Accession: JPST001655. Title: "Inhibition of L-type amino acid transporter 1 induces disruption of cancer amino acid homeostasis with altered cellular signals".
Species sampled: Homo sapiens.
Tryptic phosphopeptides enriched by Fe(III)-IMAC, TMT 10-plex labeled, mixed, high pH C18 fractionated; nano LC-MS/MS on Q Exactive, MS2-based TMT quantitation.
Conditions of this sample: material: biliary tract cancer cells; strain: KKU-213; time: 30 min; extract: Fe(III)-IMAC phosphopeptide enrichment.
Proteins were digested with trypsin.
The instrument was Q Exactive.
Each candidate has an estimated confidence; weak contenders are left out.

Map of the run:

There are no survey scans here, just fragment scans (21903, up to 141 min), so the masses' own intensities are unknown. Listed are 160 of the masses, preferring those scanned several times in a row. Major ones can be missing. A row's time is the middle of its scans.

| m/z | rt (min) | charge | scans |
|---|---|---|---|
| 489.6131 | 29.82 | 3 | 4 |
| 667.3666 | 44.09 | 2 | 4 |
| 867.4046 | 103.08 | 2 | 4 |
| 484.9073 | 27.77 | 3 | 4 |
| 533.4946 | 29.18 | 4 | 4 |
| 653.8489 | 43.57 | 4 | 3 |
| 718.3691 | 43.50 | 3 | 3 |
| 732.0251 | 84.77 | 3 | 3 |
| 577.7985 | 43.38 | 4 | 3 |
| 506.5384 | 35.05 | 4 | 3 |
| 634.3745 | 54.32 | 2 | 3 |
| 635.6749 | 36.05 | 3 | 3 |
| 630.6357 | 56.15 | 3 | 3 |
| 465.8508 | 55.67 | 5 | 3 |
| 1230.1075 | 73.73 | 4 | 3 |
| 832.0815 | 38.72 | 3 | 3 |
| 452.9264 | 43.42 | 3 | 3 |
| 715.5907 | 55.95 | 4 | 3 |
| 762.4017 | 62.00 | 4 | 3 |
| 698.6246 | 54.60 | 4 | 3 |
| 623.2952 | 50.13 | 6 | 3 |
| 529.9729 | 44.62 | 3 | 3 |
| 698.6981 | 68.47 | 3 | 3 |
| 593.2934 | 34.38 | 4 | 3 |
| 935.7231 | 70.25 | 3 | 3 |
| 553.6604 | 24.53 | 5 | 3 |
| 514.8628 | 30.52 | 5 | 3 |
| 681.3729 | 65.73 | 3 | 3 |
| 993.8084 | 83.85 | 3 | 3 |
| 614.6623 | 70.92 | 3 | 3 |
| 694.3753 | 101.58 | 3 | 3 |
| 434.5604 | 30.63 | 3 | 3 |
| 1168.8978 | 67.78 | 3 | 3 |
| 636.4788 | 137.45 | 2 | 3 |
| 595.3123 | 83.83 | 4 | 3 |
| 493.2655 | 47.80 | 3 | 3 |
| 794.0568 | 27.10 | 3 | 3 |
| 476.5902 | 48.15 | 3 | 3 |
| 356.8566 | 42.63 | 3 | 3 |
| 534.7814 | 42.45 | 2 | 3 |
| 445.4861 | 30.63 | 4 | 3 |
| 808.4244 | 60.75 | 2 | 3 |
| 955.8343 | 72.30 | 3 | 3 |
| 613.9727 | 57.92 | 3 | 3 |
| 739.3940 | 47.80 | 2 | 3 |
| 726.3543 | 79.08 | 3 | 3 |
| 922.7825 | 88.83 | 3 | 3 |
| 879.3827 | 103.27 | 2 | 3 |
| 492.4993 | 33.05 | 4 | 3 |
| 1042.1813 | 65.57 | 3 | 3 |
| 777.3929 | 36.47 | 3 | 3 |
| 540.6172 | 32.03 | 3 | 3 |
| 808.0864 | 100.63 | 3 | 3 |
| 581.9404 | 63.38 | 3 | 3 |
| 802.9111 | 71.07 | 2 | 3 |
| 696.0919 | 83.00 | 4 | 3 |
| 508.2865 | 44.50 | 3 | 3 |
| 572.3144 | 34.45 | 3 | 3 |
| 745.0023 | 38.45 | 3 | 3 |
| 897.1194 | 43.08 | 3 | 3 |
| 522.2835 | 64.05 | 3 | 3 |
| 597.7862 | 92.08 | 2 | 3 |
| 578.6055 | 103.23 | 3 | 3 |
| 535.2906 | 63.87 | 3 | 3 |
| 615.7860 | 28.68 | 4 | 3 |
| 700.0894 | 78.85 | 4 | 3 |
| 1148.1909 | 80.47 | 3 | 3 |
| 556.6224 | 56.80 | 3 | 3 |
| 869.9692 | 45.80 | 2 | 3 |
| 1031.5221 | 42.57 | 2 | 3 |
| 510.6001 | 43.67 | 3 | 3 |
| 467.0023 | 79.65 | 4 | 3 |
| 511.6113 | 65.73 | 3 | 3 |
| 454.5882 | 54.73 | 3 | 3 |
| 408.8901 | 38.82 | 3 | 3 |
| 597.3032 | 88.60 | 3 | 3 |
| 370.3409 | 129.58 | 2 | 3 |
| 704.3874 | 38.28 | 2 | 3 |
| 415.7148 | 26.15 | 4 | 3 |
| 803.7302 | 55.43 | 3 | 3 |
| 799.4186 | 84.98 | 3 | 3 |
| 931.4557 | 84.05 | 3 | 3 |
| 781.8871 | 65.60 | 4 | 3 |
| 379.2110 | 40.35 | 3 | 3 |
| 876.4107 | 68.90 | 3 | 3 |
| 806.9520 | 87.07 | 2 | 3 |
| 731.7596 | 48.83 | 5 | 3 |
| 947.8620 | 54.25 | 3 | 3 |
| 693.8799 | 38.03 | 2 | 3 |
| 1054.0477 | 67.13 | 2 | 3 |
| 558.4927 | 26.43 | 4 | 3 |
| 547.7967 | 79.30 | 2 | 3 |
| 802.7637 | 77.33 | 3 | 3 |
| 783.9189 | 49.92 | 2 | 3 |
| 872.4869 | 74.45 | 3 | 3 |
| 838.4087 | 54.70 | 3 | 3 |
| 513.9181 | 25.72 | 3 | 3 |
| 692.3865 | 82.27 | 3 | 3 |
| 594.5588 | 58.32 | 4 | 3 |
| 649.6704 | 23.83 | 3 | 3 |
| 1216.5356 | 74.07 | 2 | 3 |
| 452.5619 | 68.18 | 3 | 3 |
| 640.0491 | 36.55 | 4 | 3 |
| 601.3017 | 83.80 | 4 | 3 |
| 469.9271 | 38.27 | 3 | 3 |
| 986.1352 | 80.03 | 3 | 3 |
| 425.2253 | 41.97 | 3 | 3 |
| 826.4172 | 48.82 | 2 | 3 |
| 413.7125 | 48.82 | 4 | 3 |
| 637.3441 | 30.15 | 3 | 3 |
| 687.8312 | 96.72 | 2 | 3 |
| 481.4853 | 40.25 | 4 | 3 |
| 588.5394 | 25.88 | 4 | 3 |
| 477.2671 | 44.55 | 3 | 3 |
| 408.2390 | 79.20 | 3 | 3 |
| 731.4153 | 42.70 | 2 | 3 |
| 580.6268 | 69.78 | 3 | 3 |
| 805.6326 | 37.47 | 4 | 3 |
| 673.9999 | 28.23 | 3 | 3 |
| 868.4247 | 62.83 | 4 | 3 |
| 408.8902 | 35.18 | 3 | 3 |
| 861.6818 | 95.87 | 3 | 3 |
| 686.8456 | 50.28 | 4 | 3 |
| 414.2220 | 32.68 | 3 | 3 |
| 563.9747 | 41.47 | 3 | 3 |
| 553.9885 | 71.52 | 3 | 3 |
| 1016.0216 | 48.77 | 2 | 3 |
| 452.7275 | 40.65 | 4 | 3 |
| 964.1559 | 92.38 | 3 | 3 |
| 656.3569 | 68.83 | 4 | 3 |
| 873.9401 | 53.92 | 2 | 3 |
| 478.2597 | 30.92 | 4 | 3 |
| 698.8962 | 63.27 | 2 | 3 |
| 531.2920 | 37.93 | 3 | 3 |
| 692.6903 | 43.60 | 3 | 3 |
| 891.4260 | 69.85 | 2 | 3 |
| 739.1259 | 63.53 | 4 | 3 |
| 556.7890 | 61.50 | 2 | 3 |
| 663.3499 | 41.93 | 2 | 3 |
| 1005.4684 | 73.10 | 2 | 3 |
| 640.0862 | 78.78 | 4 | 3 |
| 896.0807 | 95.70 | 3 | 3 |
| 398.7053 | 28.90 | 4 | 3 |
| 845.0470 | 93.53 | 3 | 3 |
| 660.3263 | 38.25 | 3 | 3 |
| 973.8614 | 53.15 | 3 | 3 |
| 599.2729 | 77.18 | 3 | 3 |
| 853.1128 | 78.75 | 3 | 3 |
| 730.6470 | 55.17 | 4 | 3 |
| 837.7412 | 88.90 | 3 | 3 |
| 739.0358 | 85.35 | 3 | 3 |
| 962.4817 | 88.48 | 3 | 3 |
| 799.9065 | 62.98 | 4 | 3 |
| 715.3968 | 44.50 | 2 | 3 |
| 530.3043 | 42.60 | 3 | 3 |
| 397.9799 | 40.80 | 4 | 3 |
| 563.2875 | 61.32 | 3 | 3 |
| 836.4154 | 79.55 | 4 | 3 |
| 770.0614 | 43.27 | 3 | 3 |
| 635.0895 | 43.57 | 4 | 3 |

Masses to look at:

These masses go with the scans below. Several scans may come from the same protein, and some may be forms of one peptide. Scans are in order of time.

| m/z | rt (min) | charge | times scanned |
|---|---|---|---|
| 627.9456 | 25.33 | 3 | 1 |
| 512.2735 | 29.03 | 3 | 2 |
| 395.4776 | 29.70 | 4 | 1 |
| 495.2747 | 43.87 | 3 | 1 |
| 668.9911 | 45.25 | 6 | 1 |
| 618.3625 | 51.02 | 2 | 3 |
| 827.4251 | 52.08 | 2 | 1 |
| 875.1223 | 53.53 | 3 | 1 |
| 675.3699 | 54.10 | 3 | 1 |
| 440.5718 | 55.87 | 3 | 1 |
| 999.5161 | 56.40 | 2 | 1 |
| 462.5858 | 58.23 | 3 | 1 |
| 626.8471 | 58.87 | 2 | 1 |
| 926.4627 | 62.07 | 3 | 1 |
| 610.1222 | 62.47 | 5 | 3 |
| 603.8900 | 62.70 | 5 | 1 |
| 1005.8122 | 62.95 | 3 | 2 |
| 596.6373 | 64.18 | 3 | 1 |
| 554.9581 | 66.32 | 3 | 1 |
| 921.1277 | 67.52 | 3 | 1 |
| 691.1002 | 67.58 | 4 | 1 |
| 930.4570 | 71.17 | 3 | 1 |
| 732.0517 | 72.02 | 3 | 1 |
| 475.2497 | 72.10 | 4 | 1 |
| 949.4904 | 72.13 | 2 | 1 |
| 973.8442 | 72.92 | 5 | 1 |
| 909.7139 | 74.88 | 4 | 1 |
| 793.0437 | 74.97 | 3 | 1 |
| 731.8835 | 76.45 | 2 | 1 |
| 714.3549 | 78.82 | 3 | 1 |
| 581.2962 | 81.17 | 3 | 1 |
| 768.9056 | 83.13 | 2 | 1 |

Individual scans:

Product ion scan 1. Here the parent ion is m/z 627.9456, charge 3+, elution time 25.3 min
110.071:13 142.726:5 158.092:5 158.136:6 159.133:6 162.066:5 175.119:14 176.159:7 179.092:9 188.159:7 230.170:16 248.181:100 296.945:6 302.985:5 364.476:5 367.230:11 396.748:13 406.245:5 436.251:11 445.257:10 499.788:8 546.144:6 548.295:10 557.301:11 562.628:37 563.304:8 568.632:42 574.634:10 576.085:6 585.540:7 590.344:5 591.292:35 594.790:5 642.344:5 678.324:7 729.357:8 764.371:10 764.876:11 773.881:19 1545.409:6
Potential peptides: no confident match

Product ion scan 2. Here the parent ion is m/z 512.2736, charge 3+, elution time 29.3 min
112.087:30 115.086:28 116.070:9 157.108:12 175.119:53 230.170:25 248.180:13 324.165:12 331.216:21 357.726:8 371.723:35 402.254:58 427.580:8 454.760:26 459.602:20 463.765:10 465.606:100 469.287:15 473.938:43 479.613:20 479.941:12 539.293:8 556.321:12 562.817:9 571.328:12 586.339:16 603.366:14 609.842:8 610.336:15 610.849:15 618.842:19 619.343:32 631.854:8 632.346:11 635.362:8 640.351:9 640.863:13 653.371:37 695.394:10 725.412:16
Potential peptides:
#1 (tmt)-TAPSRPS(ph)PTRR (55%)
#2 (tmt)-TAPSRPSPT(ph)RR (45%)
From: Nuclear receptor coactivator 5 (NCOA5, Q9HCD5)
Ions assigned, assuming the first:
  112.087 R-NH3 immonium
  157.108 y1-H2O
  175.119 y1
  230.170 cleaved tag
  331.216 b1
  371.723 b5++
  402.254 b2
  454.760 b7-H3PO4++
  479.613 parent-H3PO4+++
  586.339 b4
  631.854 b10-H3PO4++
  695.394 y6-H3PO4
  725.412 b5-NH3

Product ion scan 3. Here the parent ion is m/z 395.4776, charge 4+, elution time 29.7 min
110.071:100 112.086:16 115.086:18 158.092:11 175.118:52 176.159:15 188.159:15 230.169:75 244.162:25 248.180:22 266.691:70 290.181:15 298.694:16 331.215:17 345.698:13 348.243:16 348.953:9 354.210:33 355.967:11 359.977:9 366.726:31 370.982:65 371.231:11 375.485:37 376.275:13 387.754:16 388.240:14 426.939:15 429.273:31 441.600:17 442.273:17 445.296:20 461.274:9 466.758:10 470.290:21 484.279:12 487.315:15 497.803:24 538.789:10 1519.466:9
Potential peptides:
#1 (tmt)-TRHT(ph)LEK(tmt)R (99%)
From: Caveolae-associated protein 1 (CAVIN1, Q6NZI2)
Ions assigned:
  110.071 H immonium
  112.086 R-NH3 immonium
  158.092 y1-NH3
  175.118 y1
  230.169 cleaved tag
  244.162 b2++
  266.691 y2++
  331.215 b1
  354.210 b4-H3PO4++
  370.982 parent-H3PO4++++
  371.231 parent-H3PO4++++ isotope
  387.754 y4++
  429.273 y5-H3PO4++
  470.290 b2-NH3
  487.315 b2
  497.803 y6-H3PO4++

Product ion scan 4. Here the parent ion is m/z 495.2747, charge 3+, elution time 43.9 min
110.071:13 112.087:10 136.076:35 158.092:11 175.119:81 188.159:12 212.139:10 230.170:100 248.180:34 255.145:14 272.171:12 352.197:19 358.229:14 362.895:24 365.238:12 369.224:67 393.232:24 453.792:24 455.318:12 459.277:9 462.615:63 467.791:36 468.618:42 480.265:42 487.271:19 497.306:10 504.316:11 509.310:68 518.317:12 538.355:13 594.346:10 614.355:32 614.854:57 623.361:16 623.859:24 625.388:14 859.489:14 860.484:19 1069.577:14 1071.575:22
Potential peptides:
#1 (tmt)-YSPK(tmt)T(ph)PPR (99%)
From: E3 SUMO-protein ligase RanBP2 (RANBP2, P49792) (or a close relative)
Ions assigned:
  112.087 R-NH3 immonium
  136.076 Y immonium
  158.092 y1-NH3
  175.119 y1
  230.170 cleaved tag
  255.145 y2-NH3
  272.171 y2
  352.197 y3-NH3
  365.238 a1
  369.224 y3
  393.232 b1
  453.792 y6-H3PO4++
  455.318 internal PK(tmt)
  459.277 b4-NH3++
  462.615 parent-H3PO4+++
  467.791 b4++
  480.265 b2
  497.306 y7-H3PO4++
  509.310 b5-H3PO4++

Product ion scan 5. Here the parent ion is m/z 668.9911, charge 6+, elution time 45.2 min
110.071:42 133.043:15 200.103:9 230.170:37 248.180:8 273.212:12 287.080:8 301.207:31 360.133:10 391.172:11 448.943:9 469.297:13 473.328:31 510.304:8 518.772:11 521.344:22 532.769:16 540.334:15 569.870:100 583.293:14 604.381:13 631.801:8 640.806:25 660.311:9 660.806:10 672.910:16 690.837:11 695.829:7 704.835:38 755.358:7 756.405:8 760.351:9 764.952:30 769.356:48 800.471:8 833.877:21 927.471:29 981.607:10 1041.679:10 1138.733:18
Potential peptides:
#1 (tmt)-APAASEGNHTDGAEEAAGSC(cam)AQAPSHS(ph)PPNK(tmt)PK(tmt) (98%)
From: Ubiquitin carboxyl-terminal hydrolase BAP1 (BAP1, Q92560)
Ions assigned:
  110.071 H immonium
  133.043 C(cam) immonium
  200.103 internal AQ
  230.170 cleaved tag
  273.212 a1
  301.207 b1
  360.133 internal C(cam)AQ
  469.297 b3
  473.328 y2
  521.344 y5++
  532.769 b9++
  540.334 b4
  569.870 y6++
  583.293 b10++
  604.381 y7-H3PO4++
  631.801 b11-H2O++
  640.806 b11++
  660.311 b12-H2O++
  660.806 b12-NH3++
  672.910 y8-H3PO4++
  695.829 b13-H2O++
  704.835 b13++
  756.405 b6
  760.351 b14-H2O++
  764.952 y10-H3PO4++
  769.356 b14++
  800.471 y11-H3PO4++
  833.877 b15++
  927.471 b8
  1041.679 y5
  1138.733 y6

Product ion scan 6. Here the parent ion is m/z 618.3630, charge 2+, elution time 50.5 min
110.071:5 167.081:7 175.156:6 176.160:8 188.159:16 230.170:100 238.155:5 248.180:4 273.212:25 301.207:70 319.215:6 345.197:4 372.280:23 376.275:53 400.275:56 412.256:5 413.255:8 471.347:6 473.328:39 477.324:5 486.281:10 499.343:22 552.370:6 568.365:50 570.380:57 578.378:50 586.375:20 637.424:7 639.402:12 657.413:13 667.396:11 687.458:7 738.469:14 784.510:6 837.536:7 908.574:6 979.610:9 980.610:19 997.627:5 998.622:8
Potential peptides:
#1 (tmt)-AVVS(ph)PPK(tmt) (99%)
From: E3 SUMO-protein ligase RanBP2 (RANBP2, P49792) (or a close relative)
Ions assigned:
  230.170 cleaved tag
  273.212 a1
  301.207 b1
  372.280 a2
  376.275 y1
  400.275 b2
  471.347 a3
  473.328 y2
  499.343 b3
  552.370 y3-H2O
  568.365 b4-H3PO4
  570.380 y3
  639.402 y4-H3PO4
  738.469 y5-H3PO4
  837.536 y6-H3PO4

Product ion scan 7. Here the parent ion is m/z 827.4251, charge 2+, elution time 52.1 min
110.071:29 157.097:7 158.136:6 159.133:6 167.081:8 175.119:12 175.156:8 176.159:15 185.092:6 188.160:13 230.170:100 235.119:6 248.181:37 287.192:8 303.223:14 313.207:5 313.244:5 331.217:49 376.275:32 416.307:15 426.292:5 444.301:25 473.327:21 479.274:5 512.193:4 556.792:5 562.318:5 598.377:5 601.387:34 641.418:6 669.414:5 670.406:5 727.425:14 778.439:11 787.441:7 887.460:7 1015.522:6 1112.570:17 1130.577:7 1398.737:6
Potential peptides:
#1 (tmt)-TLPGAC(cam)GS(ph)PQK(tmt) (99%)
From: DNA repair protein REV1 (REV1, Q9UBZ9)
Ions assigned:
  230.170 cleaved tag
  303.223 a1
  331.217 b1
  376.275 y1
  416.307 a2
  426.292 b2-H2O
  444.301 b2
  556.792 y9-H3PO4++
  598.377 b4
  601.387 y3
  641.418 a5
  669.414 b5
  670.406 y4-H3PO4
  727.425 y5-H3PO4
  778.439 parent-H3PO4++
  887.460 y6-H3PO4
  1015.522 y8-H3PO4
  1112.570 y9-H3PO4

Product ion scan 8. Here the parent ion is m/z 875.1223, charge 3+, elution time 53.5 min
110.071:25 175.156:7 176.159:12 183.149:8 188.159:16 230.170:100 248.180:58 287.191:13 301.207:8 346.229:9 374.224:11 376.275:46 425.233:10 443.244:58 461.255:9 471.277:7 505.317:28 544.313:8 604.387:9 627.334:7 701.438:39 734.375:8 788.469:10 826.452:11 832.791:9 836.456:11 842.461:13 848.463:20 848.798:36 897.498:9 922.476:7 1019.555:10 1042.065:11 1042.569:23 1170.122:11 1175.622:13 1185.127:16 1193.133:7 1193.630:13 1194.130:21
Potential peptides:
#1 (tmt)-GSSPSIRPIQGS(ph)QGSSSPVEK(tmt) (55%)
#2 (tmt)-GSS(ph)PSIRPIQGSQGSSSPVEK(tmt) (10%)
#3 (tmt)-GSSPS(ph)IRPIQGSQGSSSPVEK(tmt) (10%)
#4 (tmt)-GSSPSIRPIQGSQGSS(ph)SPVEK(tmt) (5%)
From: Ubiquitin carboxyl-terminal hydrolase BAP1 (BAP1, Q92560)
Ions assigned, assuming the first:
  230.170 cleaved tag
  287.191 b1
  346.229 a2
  374.224 b2
  376.275 y1
  443.244 b3-H2O
  461.255 b3
  505.317 y2
  604.387 y3
  627.334 b5-H2O
  701.438 y4
  788.469 y5
  842.461 parent-H3PO4+++
  897.498 b7-NH3
  1019.555 y8

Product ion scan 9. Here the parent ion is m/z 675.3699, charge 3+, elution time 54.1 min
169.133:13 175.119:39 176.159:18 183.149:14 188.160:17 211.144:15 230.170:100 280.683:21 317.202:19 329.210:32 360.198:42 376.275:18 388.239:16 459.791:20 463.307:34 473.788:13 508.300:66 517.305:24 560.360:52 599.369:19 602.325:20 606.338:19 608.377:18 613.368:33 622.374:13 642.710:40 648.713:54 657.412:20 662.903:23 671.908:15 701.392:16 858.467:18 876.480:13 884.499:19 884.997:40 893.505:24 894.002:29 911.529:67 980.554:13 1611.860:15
Potential peptides:
#1 (tmt)-SASNK(tmt)S(ph)PLVLEANR (99%)
From: Ubiquitin carboxyl-terminal hydrolase BAP1 (BAP1, Q92560)
Ions assigned:
  175.119 y1
  230.170 cleaved tag
  317.202 b1
  360.198 y3
  388.239 b2
  473.788 b5++
  508.300 b6-H3PO4++
  602.325 y5
  613.368 b8-H3PO4++
  642.710 parent-H3PO4+++
  662.903 b9-H3PO4++
  701.392 y6
  911.529 y8
  980.554 y9-H3PO4

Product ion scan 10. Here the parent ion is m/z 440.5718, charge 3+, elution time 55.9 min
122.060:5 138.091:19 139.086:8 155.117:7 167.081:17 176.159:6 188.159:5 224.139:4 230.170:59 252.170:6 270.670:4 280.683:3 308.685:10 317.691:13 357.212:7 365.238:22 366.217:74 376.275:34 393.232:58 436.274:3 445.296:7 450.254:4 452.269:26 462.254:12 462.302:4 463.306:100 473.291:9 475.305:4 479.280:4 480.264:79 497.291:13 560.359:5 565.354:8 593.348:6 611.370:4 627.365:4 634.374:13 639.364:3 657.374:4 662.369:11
Potential peptides:
#1 (tmt)-YSLS(ph)PSK(tmt) (99%)
From: E3 SUMO-protein ligase RanBP2 (RANBP2, P49792) (or a close relative)
Ions assigned:
  230.170 cleaved tag
  280.683 y3++
  365.238 a1
  376.275 y1
  393.232 b1
  445.296 y2-H2O
  452.269 a2
  462.254 b2-H2O
  463.306 y2
  480.264 b2
  560.359 y3
  565.354 a3
  593.348 b3
  662.369 b4-H3PO4

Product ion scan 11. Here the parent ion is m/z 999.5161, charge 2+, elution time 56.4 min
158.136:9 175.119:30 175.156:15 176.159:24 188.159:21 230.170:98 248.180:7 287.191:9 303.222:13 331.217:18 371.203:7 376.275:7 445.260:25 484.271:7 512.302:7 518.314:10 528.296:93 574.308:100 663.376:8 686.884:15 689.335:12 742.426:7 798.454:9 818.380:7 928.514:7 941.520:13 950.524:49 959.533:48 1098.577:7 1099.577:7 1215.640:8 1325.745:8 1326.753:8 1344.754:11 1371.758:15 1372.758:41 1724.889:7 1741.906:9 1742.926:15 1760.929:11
Potential peptides:
#1 (tmt)-TNEWFFVAPMNTRR (25%)
From: Kelch-like protein 3 (KLHL3, Q9UH77), if the peptide is right
Ions assigned:
  175.119 y1
  230.170 cleaved tag
  303.222 a1
  331.217 b1
  445.260 b2
  528.296 y4-H2O
  574.308 b3

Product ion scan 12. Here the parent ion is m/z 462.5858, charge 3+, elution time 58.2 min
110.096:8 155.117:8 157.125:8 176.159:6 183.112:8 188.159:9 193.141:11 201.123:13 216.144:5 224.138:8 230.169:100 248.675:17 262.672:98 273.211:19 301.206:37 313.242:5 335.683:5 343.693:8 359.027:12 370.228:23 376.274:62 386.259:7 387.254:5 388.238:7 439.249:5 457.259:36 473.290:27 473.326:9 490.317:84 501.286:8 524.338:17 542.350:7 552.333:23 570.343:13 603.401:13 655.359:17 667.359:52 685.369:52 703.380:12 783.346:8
Potential peptides:
#1 (tmt)-ASS(ph)LDLNK(tmt) (95%)
#2 (tmt)-AS(ph)SLDLNK(tmt) (5%)
From: RalBP1-associated Eps domain-containing protein 2 (REPS2, Q8NFH8)
Ions assigned, assuming the first:
  230.169 cleaved tag
  273.211 a1
  301.206 b1
  370.228 b2-H2O
  376.274 y1
  388.238 b2
  457.259 b3-H3PO4
  473.290 y2-NH3
  490.317 y2
  570.343 b4-H3PO4
  603.401 y3
  685.369 b5-H3PO4
  783.346 b5

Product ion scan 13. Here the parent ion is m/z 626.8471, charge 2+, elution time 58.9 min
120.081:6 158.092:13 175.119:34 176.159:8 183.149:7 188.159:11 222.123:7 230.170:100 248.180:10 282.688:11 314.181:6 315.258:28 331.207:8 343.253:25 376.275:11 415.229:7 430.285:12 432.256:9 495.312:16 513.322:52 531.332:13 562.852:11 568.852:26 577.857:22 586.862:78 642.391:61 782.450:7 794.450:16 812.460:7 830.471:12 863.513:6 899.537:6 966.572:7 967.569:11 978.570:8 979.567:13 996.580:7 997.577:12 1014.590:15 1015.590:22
Potential peptides:
#1 (tmt)-IST(ph)PLTGVR (99%)
From: Retinoblastoma-like protein 2 (RBL2, Q08999)
Ions assigned:
  158.092 y1-NH3
  175.119 y1
  230.170 cleaved tag
  314.181 y3-NH3
  315.258 a1
  331.207 y3
  343.253 b1
  415.229 y4-NH3
  430.285 b2
  432.256 y4
  513.322 b3-H3PO4
  577.857 parent-H3PO4++
  642.391 y6
  812.460 y8-H3PO4

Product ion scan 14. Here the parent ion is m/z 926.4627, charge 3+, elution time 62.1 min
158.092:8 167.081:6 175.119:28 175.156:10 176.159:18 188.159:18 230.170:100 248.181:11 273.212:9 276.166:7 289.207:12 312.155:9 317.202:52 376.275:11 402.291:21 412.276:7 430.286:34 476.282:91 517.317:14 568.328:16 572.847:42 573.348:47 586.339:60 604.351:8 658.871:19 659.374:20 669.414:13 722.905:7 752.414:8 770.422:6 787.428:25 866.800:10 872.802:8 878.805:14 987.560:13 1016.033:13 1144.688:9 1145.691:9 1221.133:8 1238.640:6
Potential peptides:
#1 (tmt)-SISSPS(ph)VSSETM(ox)DK(tmt)PVDLSTR (45%)
#2 (tmt)-SISS(ph)PSVSSETM(ox)DK(tmt)PVDLSTR (25%)
#3 (tmt)-SISSPSVS(ph)SETM(ox)DK(tmt)PVDLSTR (15%)
#4 (tmt)-SISSPSVSS(ph)ETM(ox)DK(tmt)PVDLSTR (10%)
From: E3 SUMO-protein ligase RanBP2 (RANBP2, P49792)
Ions assigned, assuming the first:
  158.092 y1-NH3
  175.119 y1
  230.170 cleaved tag
  276.166 y2
  289.207 a1
  312.155 internal PVD
  317.202 b1
  402.291 a2
  412.276 b2-H2O
  430.286 b2
  476.282 y4
  517.317 b3
  572.847 y8++
  573.348 y8++ isotope
  586.339 b4-H2O
  604.351 b4
  669.414 internal DK(tmt)PV
  770.422 b6-H3PO4
  787.428 y7
  1144.688 y8
  1145.691 y8 isotope

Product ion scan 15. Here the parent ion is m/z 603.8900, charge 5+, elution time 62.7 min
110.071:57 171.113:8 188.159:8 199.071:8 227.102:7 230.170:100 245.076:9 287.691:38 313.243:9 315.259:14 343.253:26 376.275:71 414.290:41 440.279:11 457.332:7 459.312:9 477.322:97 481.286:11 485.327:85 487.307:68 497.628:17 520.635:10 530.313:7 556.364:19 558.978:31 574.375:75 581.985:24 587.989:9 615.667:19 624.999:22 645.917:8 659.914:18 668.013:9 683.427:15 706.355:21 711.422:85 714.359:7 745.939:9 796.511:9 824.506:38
Potential peptides:
#1 (tmt)-IAAPELHK(tmt)GDS(ph)DS(ph)EEDEPTK(tmt) (99%)
From: Proline-rich protein PRCC (PRCC, Q92733)
Ions assigned:
  110.071 H immonium
  227.102 internal PE
  230.170 cleaved tag
  245.076 internal ED
  287.691 y3++
  315.259 a1
  343.253 b1
  376.275 y1
  414.290 b2
  440.279 b8+++
  457.332 a3
  459.312 y2-H2O
  477.322 y2
  481.286 b7++
  485.327 b3
  497.628 b10+++
  530.313 internal K(tmt)GD
  556.364 y3-H2O
  574.375 y3
  659.914 b8++
  683.427 a5
  711.422 b5
  745.939 b10++
  796.511 a6
  824.506 b6

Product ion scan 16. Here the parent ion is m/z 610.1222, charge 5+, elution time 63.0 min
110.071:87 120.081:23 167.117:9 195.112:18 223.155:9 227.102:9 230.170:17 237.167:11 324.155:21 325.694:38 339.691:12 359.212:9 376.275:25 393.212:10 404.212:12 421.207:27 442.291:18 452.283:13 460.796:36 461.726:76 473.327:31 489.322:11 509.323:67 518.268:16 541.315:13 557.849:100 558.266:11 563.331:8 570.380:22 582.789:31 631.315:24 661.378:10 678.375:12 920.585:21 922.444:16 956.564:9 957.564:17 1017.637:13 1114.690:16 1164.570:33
Potential peptides:
#1 (tmt)-ELS(ph)HEDLEPPPEHIPPPPRPPK(tmt) (99%)
From: Tyrosine-protein phosphatase non-receptor type 1 (PTPN1, P18031)
Ions assigned:
  110.071 H immonium
  167.117 internal PP-CO
  195.112 internal PP
  227.102 internal EP
  230.170 cleaved tag
  237.167 y2++
  324.155 internal EPP
  339.691 b4-H3PO4++
  359.212 b1
  376.275 y1
  404.212 b5-H3PO4++
  421.207 internal EPPP
  452.283 y6-NH3++
  460.796 y6++
  461.726 b6-H3PO4++
  473.327 y2
  509.323 y7++
  518.268 b7-H3PO4++
  541.315 b3-H3PO4
  557.849 y8++
  558.266 internal PPPEH
  563.331 y13+++
  570.380 y3
  582.789 b8-H3PO4++
  631.315 b9-H3PO4++
  678.375 b4-H3PO4
  920.585 y6
  922.444 b6-H3PO4
  1017.637 y7
  1114.690 y8
  1164.570 b8-H3PO4

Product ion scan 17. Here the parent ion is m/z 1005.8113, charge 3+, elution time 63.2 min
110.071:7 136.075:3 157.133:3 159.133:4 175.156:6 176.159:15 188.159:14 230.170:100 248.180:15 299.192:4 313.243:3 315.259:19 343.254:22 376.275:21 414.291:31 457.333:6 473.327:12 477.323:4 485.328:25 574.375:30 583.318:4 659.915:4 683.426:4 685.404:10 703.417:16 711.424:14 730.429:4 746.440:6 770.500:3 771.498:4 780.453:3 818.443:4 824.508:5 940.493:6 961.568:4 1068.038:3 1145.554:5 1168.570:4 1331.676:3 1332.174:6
The same neutral mass as scan 15, at another charge. Recurring here: that scan's b2, b3, b5, b6, b8++, y1, y2 and y3.
Potential peptides:
#1 (tmt)-IAAPELHK(tmt)GDS(ph)DS(ph)EEDEPTK(tmt) (99%)
From: Proline-rich protein PRCC (PRCC, Q92733)
Ions assigned:
  110.071 H immonium
  230.170 cleaved tag
  315.259 a1
  343.254 b1
  376.275 y1
  414.291 b2
  457.333 a3
  477.323 y2
  485.328 b3
  574.375 y3
  659.915 b8++
  683.426 a5
  685.404 y4-H2O
  703.417 y4
  711.424 b5
  780.453 b11-H3PO4++
  818.443 y5
  824.508 b6
  961.568 b7
  1145.554 y8-H3PO4

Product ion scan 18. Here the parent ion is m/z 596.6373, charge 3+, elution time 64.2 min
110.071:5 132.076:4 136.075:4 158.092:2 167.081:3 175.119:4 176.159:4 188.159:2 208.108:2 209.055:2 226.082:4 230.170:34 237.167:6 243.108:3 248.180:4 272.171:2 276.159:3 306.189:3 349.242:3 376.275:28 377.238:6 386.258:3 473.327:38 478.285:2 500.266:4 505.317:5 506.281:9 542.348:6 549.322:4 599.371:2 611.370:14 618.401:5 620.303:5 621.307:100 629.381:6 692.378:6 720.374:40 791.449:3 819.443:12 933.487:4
Potential peptides:
#1 (tmt)-FEDVVNQSS(ph)PK(tmt) (90%)
#2 (tmt)-FEDVVNQS(ph)SPK(tmt) (5%)
From: Nucleolysin TIAR (TIAL1, Q01085)
Ions assigned, assuming the first:
  230.170 cleaved tag
  237.167 y2++
  243.108 internal NQ
  349.242 a1
  376.275 y1
  377.238 b1
  473.327 y2
  478.285 a2
  506.281 b2
  542.348 y3-H3PO4
  621.307 b3
  629.381 y4-H3PO4
  692.378 a4
  720.374 b4
  791.449 a5
  819.443 b5
  933.487 b6

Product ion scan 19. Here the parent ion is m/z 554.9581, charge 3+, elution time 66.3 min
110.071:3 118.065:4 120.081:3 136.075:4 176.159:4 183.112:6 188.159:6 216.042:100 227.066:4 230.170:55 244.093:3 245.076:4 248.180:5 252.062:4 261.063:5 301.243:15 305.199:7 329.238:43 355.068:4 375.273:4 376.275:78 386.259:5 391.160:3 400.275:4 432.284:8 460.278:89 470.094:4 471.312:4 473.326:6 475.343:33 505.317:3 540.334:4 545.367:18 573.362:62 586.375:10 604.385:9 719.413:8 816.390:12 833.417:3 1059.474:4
Potential peptides:
#1 (tmt)-VMIY(ph)QDEVK(tmt) (99%)
From: Caveolae-associated protein 1 (CAVIN1, Q6NZI2)
Ions assigned:
  136.075 Y immonium
  216.042 Y(ph) immonium
  227.066 internal DE-H2O
  230.170 cleaved tag
  244.093 internal QD
  245.076 internal DE
  301.243 a1
  329.238 b1
  376.275 y1
  432.284 a2
  460.278 b2
  475.343 y2
  545.367 a3
  573.362 b3
  586.375 y3-H2O
  604.385 y3
  719.413 y4
  816.390 b4
  1059.474 b6

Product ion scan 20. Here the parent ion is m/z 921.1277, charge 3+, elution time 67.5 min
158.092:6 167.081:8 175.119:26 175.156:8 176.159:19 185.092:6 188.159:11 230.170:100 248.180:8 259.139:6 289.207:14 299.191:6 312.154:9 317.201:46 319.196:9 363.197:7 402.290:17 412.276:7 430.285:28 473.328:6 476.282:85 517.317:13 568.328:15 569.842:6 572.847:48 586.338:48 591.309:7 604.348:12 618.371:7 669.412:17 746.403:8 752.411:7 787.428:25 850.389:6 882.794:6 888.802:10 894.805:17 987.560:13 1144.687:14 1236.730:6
Potential peptides:
#1 (tmt)-SISSPS(ph)VSSETMDK(tmt)PVDLSTR (40%)
#2 (tmt)-SISS(ph)PSVSSETMDK(tmt)PVDLSTR (40%)
#3 (tmt)-SISSPSVS(ph)SETMDK(tmt)PVDLSTR (10%)
#4 (tmt)-SISSPSVSS(ph)ETMDK(tmt)PVDLSTR (5%)
From: E3 SUMO-protein ligase RanBP2 (RANBP2, P49792)
Ions assigned, assuming the first:
  158.092 y1-NH3
  167.081 internal SP-H2O
  175.119 y1
  185.092 internal SP
  230.170 cleaved tag
  259.139 y2-NH3
  289.207 a1
  312.154 internal PVD
  317.201 b1
  363.197 y3
  402.290 a2
  412.276 b2-H2O
  430.285 b2
  476.282 y4
  517.317 b3
  572.847 y8++
  586.338 b4-H2O
  591.309 y5
  604.348 b4
  669.412 internal DK(tmt)PV
  746.403 y11++
  787.428 y7
  850.389 b6-H2O
  1144.687 y8

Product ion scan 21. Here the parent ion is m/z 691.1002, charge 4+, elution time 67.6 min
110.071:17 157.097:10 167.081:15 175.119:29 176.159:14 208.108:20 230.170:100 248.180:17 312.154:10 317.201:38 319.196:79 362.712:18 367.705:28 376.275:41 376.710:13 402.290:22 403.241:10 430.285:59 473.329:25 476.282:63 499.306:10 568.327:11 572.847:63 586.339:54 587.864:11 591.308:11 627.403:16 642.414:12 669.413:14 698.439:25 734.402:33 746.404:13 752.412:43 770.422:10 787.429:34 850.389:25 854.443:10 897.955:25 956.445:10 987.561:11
Potential peptides:
#1 (tmt)-SISS(ph)PSVSSETMDK(tmt)PVDLSTR (65%)
#2 (tmt)-SIS(ph)SPSVSSETMDK(tmt)PVDLSTR (30%)
From: E3 SUMO-protein ligase RanBP2 (RANBP2, P49792)
Ions assigned, assuming the first:
  175.119 y1
  230.170 cleaved tag
  312.154 internal PVD
  317.201 b1
  402.290 a2
  430.285 b2
  476.282 y4
  499.306 b3-H2O
  572.847 y8++
  586.339 b4-H3PO4
  591.308 y5
  669.413 internal DK(tmt)PV
  746.404 y11++
  770.422 b6-H3PO4
  787.429 y7
  850.389 b6-H2O
  854.443 y13++
  897.955 y14++

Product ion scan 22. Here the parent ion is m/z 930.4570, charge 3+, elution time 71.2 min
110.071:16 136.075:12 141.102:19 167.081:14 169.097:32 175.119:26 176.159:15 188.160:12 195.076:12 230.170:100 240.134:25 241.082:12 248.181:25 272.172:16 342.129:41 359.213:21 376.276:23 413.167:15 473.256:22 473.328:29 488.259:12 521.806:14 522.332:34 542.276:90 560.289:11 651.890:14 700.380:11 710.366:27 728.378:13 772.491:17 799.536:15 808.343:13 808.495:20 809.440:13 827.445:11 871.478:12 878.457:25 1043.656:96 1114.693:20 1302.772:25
Potential peptides:
#1 (tmt)-ENSPAVS(ph)PT(ph)TNSTAPFGLK(tmt)PR (45%)
#2 (tmt)-ENSPAVS(ph)PTT(ph)NSTAPFGLK(tmt)PR (35%)
#3 (tmt)-ENS(ph)PAVS(ph)PTTNSTAPFGLK(tmt)PR (5%)
From: Leucine-rich repeat and calponin homology domain-containing protein 1 (LRCH1, Q9Y2L9)
Ions assigned, assuming the first:
  141.102 internal PA-CO
  169.097 internal PA
  175.119 y1
  230.170 cleaved tag
  272.172 y2
  359.213 b1
  473.256 b2
  522.332 y7++
  542.276 b3-H2O
  560.289 b3
  651.890 y10++
  700.380 a5
  710.366 b5-H2O
  728.378 b5
  772.491 internal PFGLK(tmt)
  799.536 y5
  809.440 b6-H2O
  827.445 b6
  1043.656 y7
  1114.693 y8
  1302.772 y10

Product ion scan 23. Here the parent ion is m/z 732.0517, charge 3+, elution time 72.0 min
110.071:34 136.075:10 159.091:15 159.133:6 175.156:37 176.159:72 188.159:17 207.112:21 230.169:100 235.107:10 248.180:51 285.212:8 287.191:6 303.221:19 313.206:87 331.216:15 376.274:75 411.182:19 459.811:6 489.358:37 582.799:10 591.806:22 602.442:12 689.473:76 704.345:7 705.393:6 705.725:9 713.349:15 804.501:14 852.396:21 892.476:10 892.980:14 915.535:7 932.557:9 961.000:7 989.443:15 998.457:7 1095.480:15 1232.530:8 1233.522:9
Potential peptides:
#1 (tmt)-T(ph)PPRWAEDQNSLLK(tmt) as its M+1 isotope (75%)
From: E3 SUMO-protein ligase RanBP2 (RANBP2, P49792) (or a close relative), if the peptide is right
Ions assigned:
  159.091 W immonium
  230.169 cleaved tag
  376.274 y1
  411.182 b1
  489.358 y2
  582.799 b8-H3PO4++
  602.442 y3
  689.473 y4

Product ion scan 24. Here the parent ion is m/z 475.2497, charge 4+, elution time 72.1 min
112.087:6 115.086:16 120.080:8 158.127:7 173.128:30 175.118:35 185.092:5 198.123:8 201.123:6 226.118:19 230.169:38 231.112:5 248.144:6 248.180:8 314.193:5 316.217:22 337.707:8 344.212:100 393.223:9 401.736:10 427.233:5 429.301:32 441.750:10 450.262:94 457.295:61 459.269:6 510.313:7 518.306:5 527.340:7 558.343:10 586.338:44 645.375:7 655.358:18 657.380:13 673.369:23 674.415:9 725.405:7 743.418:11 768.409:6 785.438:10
Potential peptides:
#1 (tmt)-NLESIDPQFT(ph)IRR (99%)
From: Leucine-rich repeat and calponin homology domain-containing protein 1 (LRCH1, Q9Y2L9)
Ions assigned:
  112.087 R-NH3 immonium
  120.080 F immonium
  173.128 internal SI-CO
  175.118 y1
  198.123 internal PQ-CO
  201.123 internal SI
  226.118 internal PQ
  230.169 cleaved tag
  314.193 y2-NH3
  316.217 a1
  337.707 y5-H3PO4++
  344.212 b1
  401.736 y6-H3PO4++
  429.301 a2
  450.262 y7-H3PO4++
  457.295 b2
  527.340 y4-H3PO4
  558.343 a3
  586.338 b3
  645.375 a4
  655.358 b4-H2O
  673.369 b4

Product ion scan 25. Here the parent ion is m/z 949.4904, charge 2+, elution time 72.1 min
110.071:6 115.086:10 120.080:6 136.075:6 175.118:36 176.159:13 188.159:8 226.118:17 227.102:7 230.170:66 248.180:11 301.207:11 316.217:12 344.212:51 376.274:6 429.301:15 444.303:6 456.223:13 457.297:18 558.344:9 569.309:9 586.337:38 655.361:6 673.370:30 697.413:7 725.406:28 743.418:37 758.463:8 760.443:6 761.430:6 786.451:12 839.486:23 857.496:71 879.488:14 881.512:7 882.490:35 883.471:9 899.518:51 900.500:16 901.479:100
Same neutral mass as scan 24, in a different charge state and at about the same time. Shared peaks include scan 24's b1, b2, b3, b4 and y1.
Potential peptides:
#1 (tmt)-NLESIDPQFT(ph)IRR (99%)
From: Leucine-rich repeat and calponin homology domain-containing protein 1 (LRCH1, Q9Y2L9)
Ions assigned:
  120.080 F immonium
  175.118 y1
  226.118 internal PQ
  230.170 cleaved tag
  316.217 a1
  344.212 b1
  429.301 a2
  444.303 y3
  457.297 b2
  558.344 a3
  569.309 b3-NH3
  586.337 b3
  655.361 b4-H2O
  673.370 b4
  758.463 a5
  786.451 b5
  883.471 b6-H2O
  899.518 y7-H3PO4
  900.500 parent-H3PO4++
  901.479 b6

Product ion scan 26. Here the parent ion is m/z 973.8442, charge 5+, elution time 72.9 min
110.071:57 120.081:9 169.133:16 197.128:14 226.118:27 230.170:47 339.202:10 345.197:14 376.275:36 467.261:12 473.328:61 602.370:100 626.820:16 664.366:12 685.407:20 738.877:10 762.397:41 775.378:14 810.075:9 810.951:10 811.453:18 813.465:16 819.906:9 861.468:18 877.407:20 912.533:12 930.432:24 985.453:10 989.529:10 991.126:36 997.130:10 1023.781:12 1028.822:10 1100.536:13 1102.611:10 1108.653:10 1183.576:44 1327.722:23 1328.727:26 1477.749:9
Potential peptides:
#1 (tmt)-ANTSGDFEK(tmt)DDDAYK(tmt)T(ph)EDS(ph)DDIHFEPVVQM(ox)PEK(tmt) (30%)
#2 (tmt)-ANTSGDFEK(tmt)DDDAY(ph)K(tmt)TEDS(ph)DDIHFEPVVQM(ox)PEK(tmt) (20%)
#3 (tmt)-ANTSGDFEK(tmt)DDDAY(ph)K(tmt)T(ph)EDSDDIHFEPVVQM(ox)PEK(tmt) (10%)
From: E3 SUMO-protein ligase RanBP2 (RANBP2, P49792) (or a close relative), if the peptide is right
Ions assigned, assuming the first:
  110.071 H immonium
  120.081 F immonium
  230.170 cleaved tag
  376.275 y1
  602.370 y3
  685.407 y4-CH4SO
  762.397 b10++
  775.378 b6
  813.465 y5-CH4SO
  819.906 b11++
  877.407 b12++
  912.533 y6-CH4SO
  985.453 b14-H2O++
  1108.653 y8-CH4SO

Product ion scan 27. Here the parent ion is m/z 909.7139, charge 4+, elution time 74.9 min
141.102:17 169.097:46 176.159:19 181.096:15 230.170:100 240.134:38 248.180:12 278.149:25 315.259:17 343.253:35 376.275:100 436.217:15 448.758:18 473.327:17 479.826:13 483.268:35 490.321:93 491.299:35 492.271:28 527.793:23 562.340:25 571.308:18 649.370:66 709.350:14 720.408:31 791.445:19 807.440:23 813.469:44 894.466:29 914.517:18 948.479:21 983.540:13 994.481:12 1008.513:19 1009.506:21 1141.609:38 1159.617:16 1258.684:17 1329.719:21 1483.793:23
Potential peptides: not identified

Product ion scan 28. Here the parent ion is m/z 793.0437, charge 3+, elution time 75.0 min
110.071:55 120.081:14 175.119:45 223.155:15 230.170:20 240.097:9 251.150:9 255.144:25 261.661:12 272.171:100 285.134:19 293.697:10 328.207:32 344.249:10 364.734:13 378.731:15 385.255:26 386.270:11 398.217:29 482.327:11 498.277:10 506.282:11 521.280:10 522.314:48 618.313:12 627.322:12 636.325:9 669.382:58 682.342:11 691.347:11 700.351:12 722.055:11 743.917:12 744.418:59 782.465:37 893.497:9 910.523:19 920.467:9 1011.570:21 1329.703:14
Potential peptides:
#1 (tmt)-RLSS(ph)TSS(ph)EETQLFHIPR (50%)
#2 (tmt)-RLSS(ph)TS(ph)SEETQLFHIPR (30%)
From: Prominin-2 (PROM2, Q8N271), if the peptide is right
Ions assigned, assuming the first:
  110.071 H immonium
  120.081 F immonium
  175.119 y1
  223.155 internal HI-CO
  230.170 cleaved tag
  251.150 internal HI
  255.144 y2-NH3
  261.661 y4++
  272.171 y2
  285.134 internal FH
  293.697 b3++
  328.207 b4-H3PO4++
  378.731 b5-H3PO4++
  385.255 y3
  386.270 b1
  398.217 internal LFH
  482.327 b2-NH3
  522.314 y4
  669.382 y5
  782.465 y6
  893.497 y7-NH3
  910.523 y7
  1011.570 y8

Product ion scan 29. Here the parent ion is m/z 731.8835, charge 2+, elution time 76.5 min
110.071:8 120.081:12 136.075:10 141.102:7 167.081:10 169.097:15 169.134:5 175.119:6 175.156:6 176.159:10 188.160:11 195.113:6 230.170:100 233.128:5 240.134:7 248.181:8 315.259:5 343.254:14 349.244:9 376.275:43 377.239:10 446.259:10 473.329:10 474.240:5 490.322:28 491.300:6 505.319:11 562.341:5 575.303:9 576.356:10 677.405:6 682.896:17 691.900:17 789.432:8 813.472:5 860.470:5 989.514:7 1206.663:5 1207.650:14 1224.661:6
Potential peptides:
#1 (tmt)-FS(ph)ELTAEK(tmt) (99%)
From: T-complex protein 1 subunit epsilon (CCT5, P48643)
Ions assigned:
  120.081 F immonium
  230.170 cleaved tag
  349.244 a1
  376.275 y1
  377.239 b1
  446.259 b2-H3PO4
  505.319 y2
  575.303 b3-H3PO4
  576.356 y3
  677.405 y4
  682.896 parent-H3PO4++
  789.432 b5-H3PO4
  860.470 b6-H3PO4
  989.514 b7-H3PO4

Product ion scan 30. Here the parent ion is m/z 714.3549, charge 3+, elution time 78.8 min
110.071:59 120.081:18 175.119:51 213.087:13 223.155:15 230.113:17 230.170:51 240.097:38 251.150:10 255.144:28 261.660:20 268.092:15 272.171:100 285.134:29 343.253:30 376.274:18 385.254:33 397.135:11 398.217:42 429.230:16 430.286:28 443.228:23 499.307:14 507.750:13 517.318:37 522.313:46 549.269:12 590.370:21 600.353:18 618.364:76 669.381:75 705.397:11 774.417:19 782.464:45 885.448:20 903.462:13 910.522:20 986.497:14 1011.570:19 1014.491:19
Potential peptides:
#1 (tmt)-LSSTSS(ph)EETQLFHIPR (95%)
From: Prominin-2 (PROM2, Q8N271)
Ions assigned:
  110.071 H immonium
  120.081 F immonium
  175.119 y1
  223.155 internal HI-CO
  230.113 internal TQ
  230.170 cleaved tag
  251.150 internal HI
  255.144 y2-NH3
  261.660 y4++
  272.171 y2
  285.134 internal FH
  343.253 b1
  385.254 y3
  398.217 internal LFH
  430.286 b2
  499.307 b3-H2O
  517.318 b3
  522.313 y4
  590.370 a4
  600.353 b4-H2O
  618.364 b4
  669.381 y5
  705.397 b5
  774.417 b6-H3PO4
  782.464 y6
  903.462 b7-H3PO4
  910.522 y7
  1011.570 y8

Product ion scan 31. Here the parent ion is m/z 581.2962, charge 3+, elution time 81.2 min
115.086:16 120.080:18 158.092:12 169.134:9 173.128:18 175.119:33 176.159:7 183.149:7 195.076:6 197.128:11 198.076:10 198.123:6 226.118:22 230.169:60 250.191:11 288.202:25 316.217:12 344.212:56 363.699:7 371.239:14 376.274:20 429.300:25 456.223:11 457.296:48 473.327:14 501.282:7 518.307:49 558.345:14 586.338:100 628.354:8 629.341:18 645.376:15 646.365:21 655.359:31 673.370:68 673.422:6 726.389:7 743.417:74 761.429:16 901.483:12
Against scan 25, this peptide measures about 156.10 Da lighter. Shared peaks include that scan's b1, b2, b3, b4, b6 and y1. Moved by the same mass: scan 25's y3 to 288.202 (y2 here).
Potential peptides:
#1 (tmt)-NLESIDPQFT(ph)IR (99%)
From: Leucine-rich repeat and calponin homology domain-containing protein 1 (LRCH1, Q9Y2L9)
Ions assigned:
  120.080 F immonium
  158.092 y1-NH3
  175.119 y1
  198.123 internal PQ-CO
  226.118 internal PQ
  230.169 cleaved tag
  288.202 y2
  316.217 a1
  344.212 b1
  371.239 y3-H3PO4
  429.300 a2
  457.296 b2
  518.307 y4-H3PO4
  558.345 a3
  586.338 b3
  645.376 a4
  646.365 y5-H3PO4
  655.359 b4-H2O
  673.370 b4
  743.417 y6-H3PO4
  901.483 b6

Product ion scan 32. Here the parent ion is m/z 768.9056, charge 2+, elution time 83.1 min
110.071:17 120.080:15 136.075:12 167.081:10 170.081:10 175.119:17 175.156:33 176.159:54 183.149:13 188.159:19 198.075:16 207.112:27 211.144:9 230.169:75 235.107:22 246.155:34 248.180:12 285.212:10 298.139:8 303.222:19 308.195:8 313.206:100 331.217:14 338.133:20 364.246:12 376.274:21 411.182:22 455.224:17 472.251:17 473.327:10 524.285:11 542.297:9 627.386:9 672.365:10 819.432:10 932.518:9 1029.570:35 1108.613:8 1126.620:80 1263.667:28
Potential peptides: unknown

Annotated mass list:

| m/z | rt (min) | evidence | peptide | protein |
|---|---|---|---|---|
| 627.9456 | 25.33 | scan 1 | not assigned | - |
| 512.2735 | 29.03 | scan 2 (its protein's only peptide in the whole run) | (tmt)-TAPSRPS(ph)PTRR (site uncertain) | NCOA5 (rests on one peptide) |
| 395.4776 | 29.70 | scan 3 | (tmt)-TRHT(ph)LEK(tmt)R | CAVIN1 |
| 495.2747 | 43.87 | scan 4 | (tmt)-YSPK(tmt)T(ph)PPR | RANBP2 (or a close relative) |
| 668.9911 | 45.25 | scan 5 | (tmt)-APAASEGNHTDGAEEAAGSC(cam)AQAPSHS(ph)PPNK(tmt)PK(tmt) | BAP1 |
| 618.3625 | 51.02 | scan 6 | (tmt)-AVVS(ph)PPK(tmt) | RANBP2 (or a close relative) |
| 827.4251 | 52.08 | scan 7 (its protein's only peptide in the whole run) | (tmt)-TLPGAC(cam)GS(ph)PQK(tmt) | REV1 (rests on one peptide) |
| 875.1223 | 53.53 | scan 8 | (tmt)-GSSPSIRPIQGS(ph)QGSSSPVEK(tmt) (site uncertain) | BAP1 |
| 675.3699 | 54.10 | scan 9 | (tmt)-SASNK(tmt)S(ph)PLVLEANR | BAP1 |
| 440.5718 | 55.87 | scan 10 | (tmt)-YSLS(ph)PSK(tmt) | RANBP2 (or a close relative) |
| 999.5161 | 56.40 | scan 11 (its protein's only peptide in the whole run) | (tmt)-TNEWFFVAPMNTRR (only a guess) | KLHL3, if the peptide is right (rests on one peptide) |
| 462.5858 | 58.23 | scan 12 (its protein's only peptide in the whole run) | (tmt)-ASS(ph)LDLNK(tmt) (site uncertain) | REPS2 (rests on one peptide) |
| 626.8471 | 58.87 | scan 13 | (tmt)-IST(ph)PLTGVR | RBL2 |
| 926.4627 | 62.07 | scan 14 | (tmt)-SISSPS(ph)VSSETM(ox)DK(tmt)PVDLSTR (site uncertain) | RANBP2 |
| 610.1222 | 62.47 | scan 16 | (tmt)-ELS(ph)HEDLEPPPEHIPPPPRPPK(tmt) | PTPN1 |
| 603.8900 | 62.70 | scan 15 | (tmt)-IAAPELHK(tmt)GDS(ph)DS(ph)EEDEPTK(tmt) | PRCC |
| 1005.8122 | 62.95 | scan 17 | (tmt)-IAAPELHK(tmt)GDS(ph)DS(ph)EEDEPTK(tmt) | PRCC |
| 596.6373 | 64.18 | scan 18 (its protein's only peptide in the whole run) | (tmt)-FEDVVNQSS(ph)PK(tmt) (site uncertain) | TIAL1 (rests on one peptide) |
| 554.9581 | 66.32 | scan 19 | (tmt)-VMIY(ph)QDEVK(tmt) | CAVIN1 |
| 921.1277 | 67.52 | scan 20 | (tmt)-SISSPS(ph)VSSETMDK(tmt)PVDLSTR (site uncertain) | RANBP2 |
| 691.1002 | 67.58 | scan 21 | (tmt)-SISS(ph)PSVSSETMDK(tmt)PVDLSTR (site uncertain) | RANBP2 |
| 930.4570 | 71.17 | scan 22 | (tmt)-ENSPAVS(ph)PT(ph)TNSTAPFGLK(tmt)PR (site uncertain) | LRCH1 |
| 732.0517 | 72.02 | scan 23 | (tmt)-T(ph)PPRWAEDQNSLLK(tmt) as its M+1 isotope (uncertain) | RANBP2 (or a close relative), if the peptide is right |
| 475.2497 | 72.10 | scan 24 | (tmt)-NLESIDPQFT(ph)IRR | LRCH1 |
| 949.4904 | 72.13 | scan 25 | (tmt)-NLESIDPQFT(ph)IRR | LRCH1 |
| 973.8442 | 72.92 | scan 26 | (tmt)-ANTSGDFEK(tmt)DDDAYK(tmt)T(ph)EDS(ph)DDIHFEPVVQM(ox)PEK(tmt) (only a guess) | RANBP2 (or a close relative), if the peptide is right |
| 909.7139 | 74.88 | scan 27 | not assigned | - |
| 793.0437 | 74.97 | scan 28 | (tmt)-RLSS(ph)TSS(ph)EETQLFHIPR (uncertain) | PROM2, if the peptide is right |
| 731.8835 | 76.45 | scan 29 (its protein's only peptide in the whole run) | (tmt)-FS(ph)ELTAEK(tmt) | CCT5 (rests on one peptide) |
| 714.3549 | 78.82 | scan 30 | (tmt)-LSSTSS(ph)EETQLFHIPR | PROM2 |
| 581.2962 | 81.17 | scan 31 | (tmt)-NLESIDPQFT(ph)IR | LRCH1 |
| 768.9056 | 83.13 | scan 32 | not assigned | - |

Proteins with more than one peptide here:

- Scans 3 and 19: 2 peptides of Caveolae-associated protein 1 (CAVIN1, Q6NZI2). These scans cover residues 153-161 and 266-273 of its 390 residues.
- Scans 4, 6, 10, 14, 20 and 21: 4 peptides of E3 SUMO-protein ligase RanBP2 (RANBP2, P49792). These scans cover residues 785-791, 795-802, 2507-2513 and 2802-2822 of its 3224 residues. 3 of the peptides could also come from a close relative. Scans 23 and 26 may belong here too.
- Scans 5, 8 and 9: 3 peptides of Ubiquitin carboxyl-terminal hydrolase BAP1 (BAP1, Q92560). These scans cover residues 287-333 and 581-601 of its 729 residues.
- Scans 22, 24, 25 and 31: 3 peptides of Leucine-rich repeat and calponin homology domain-containing protein 1 (LRCH1, Q9Y2L9). These scans cover residues 530-550 and 559-571 of its 728 residues.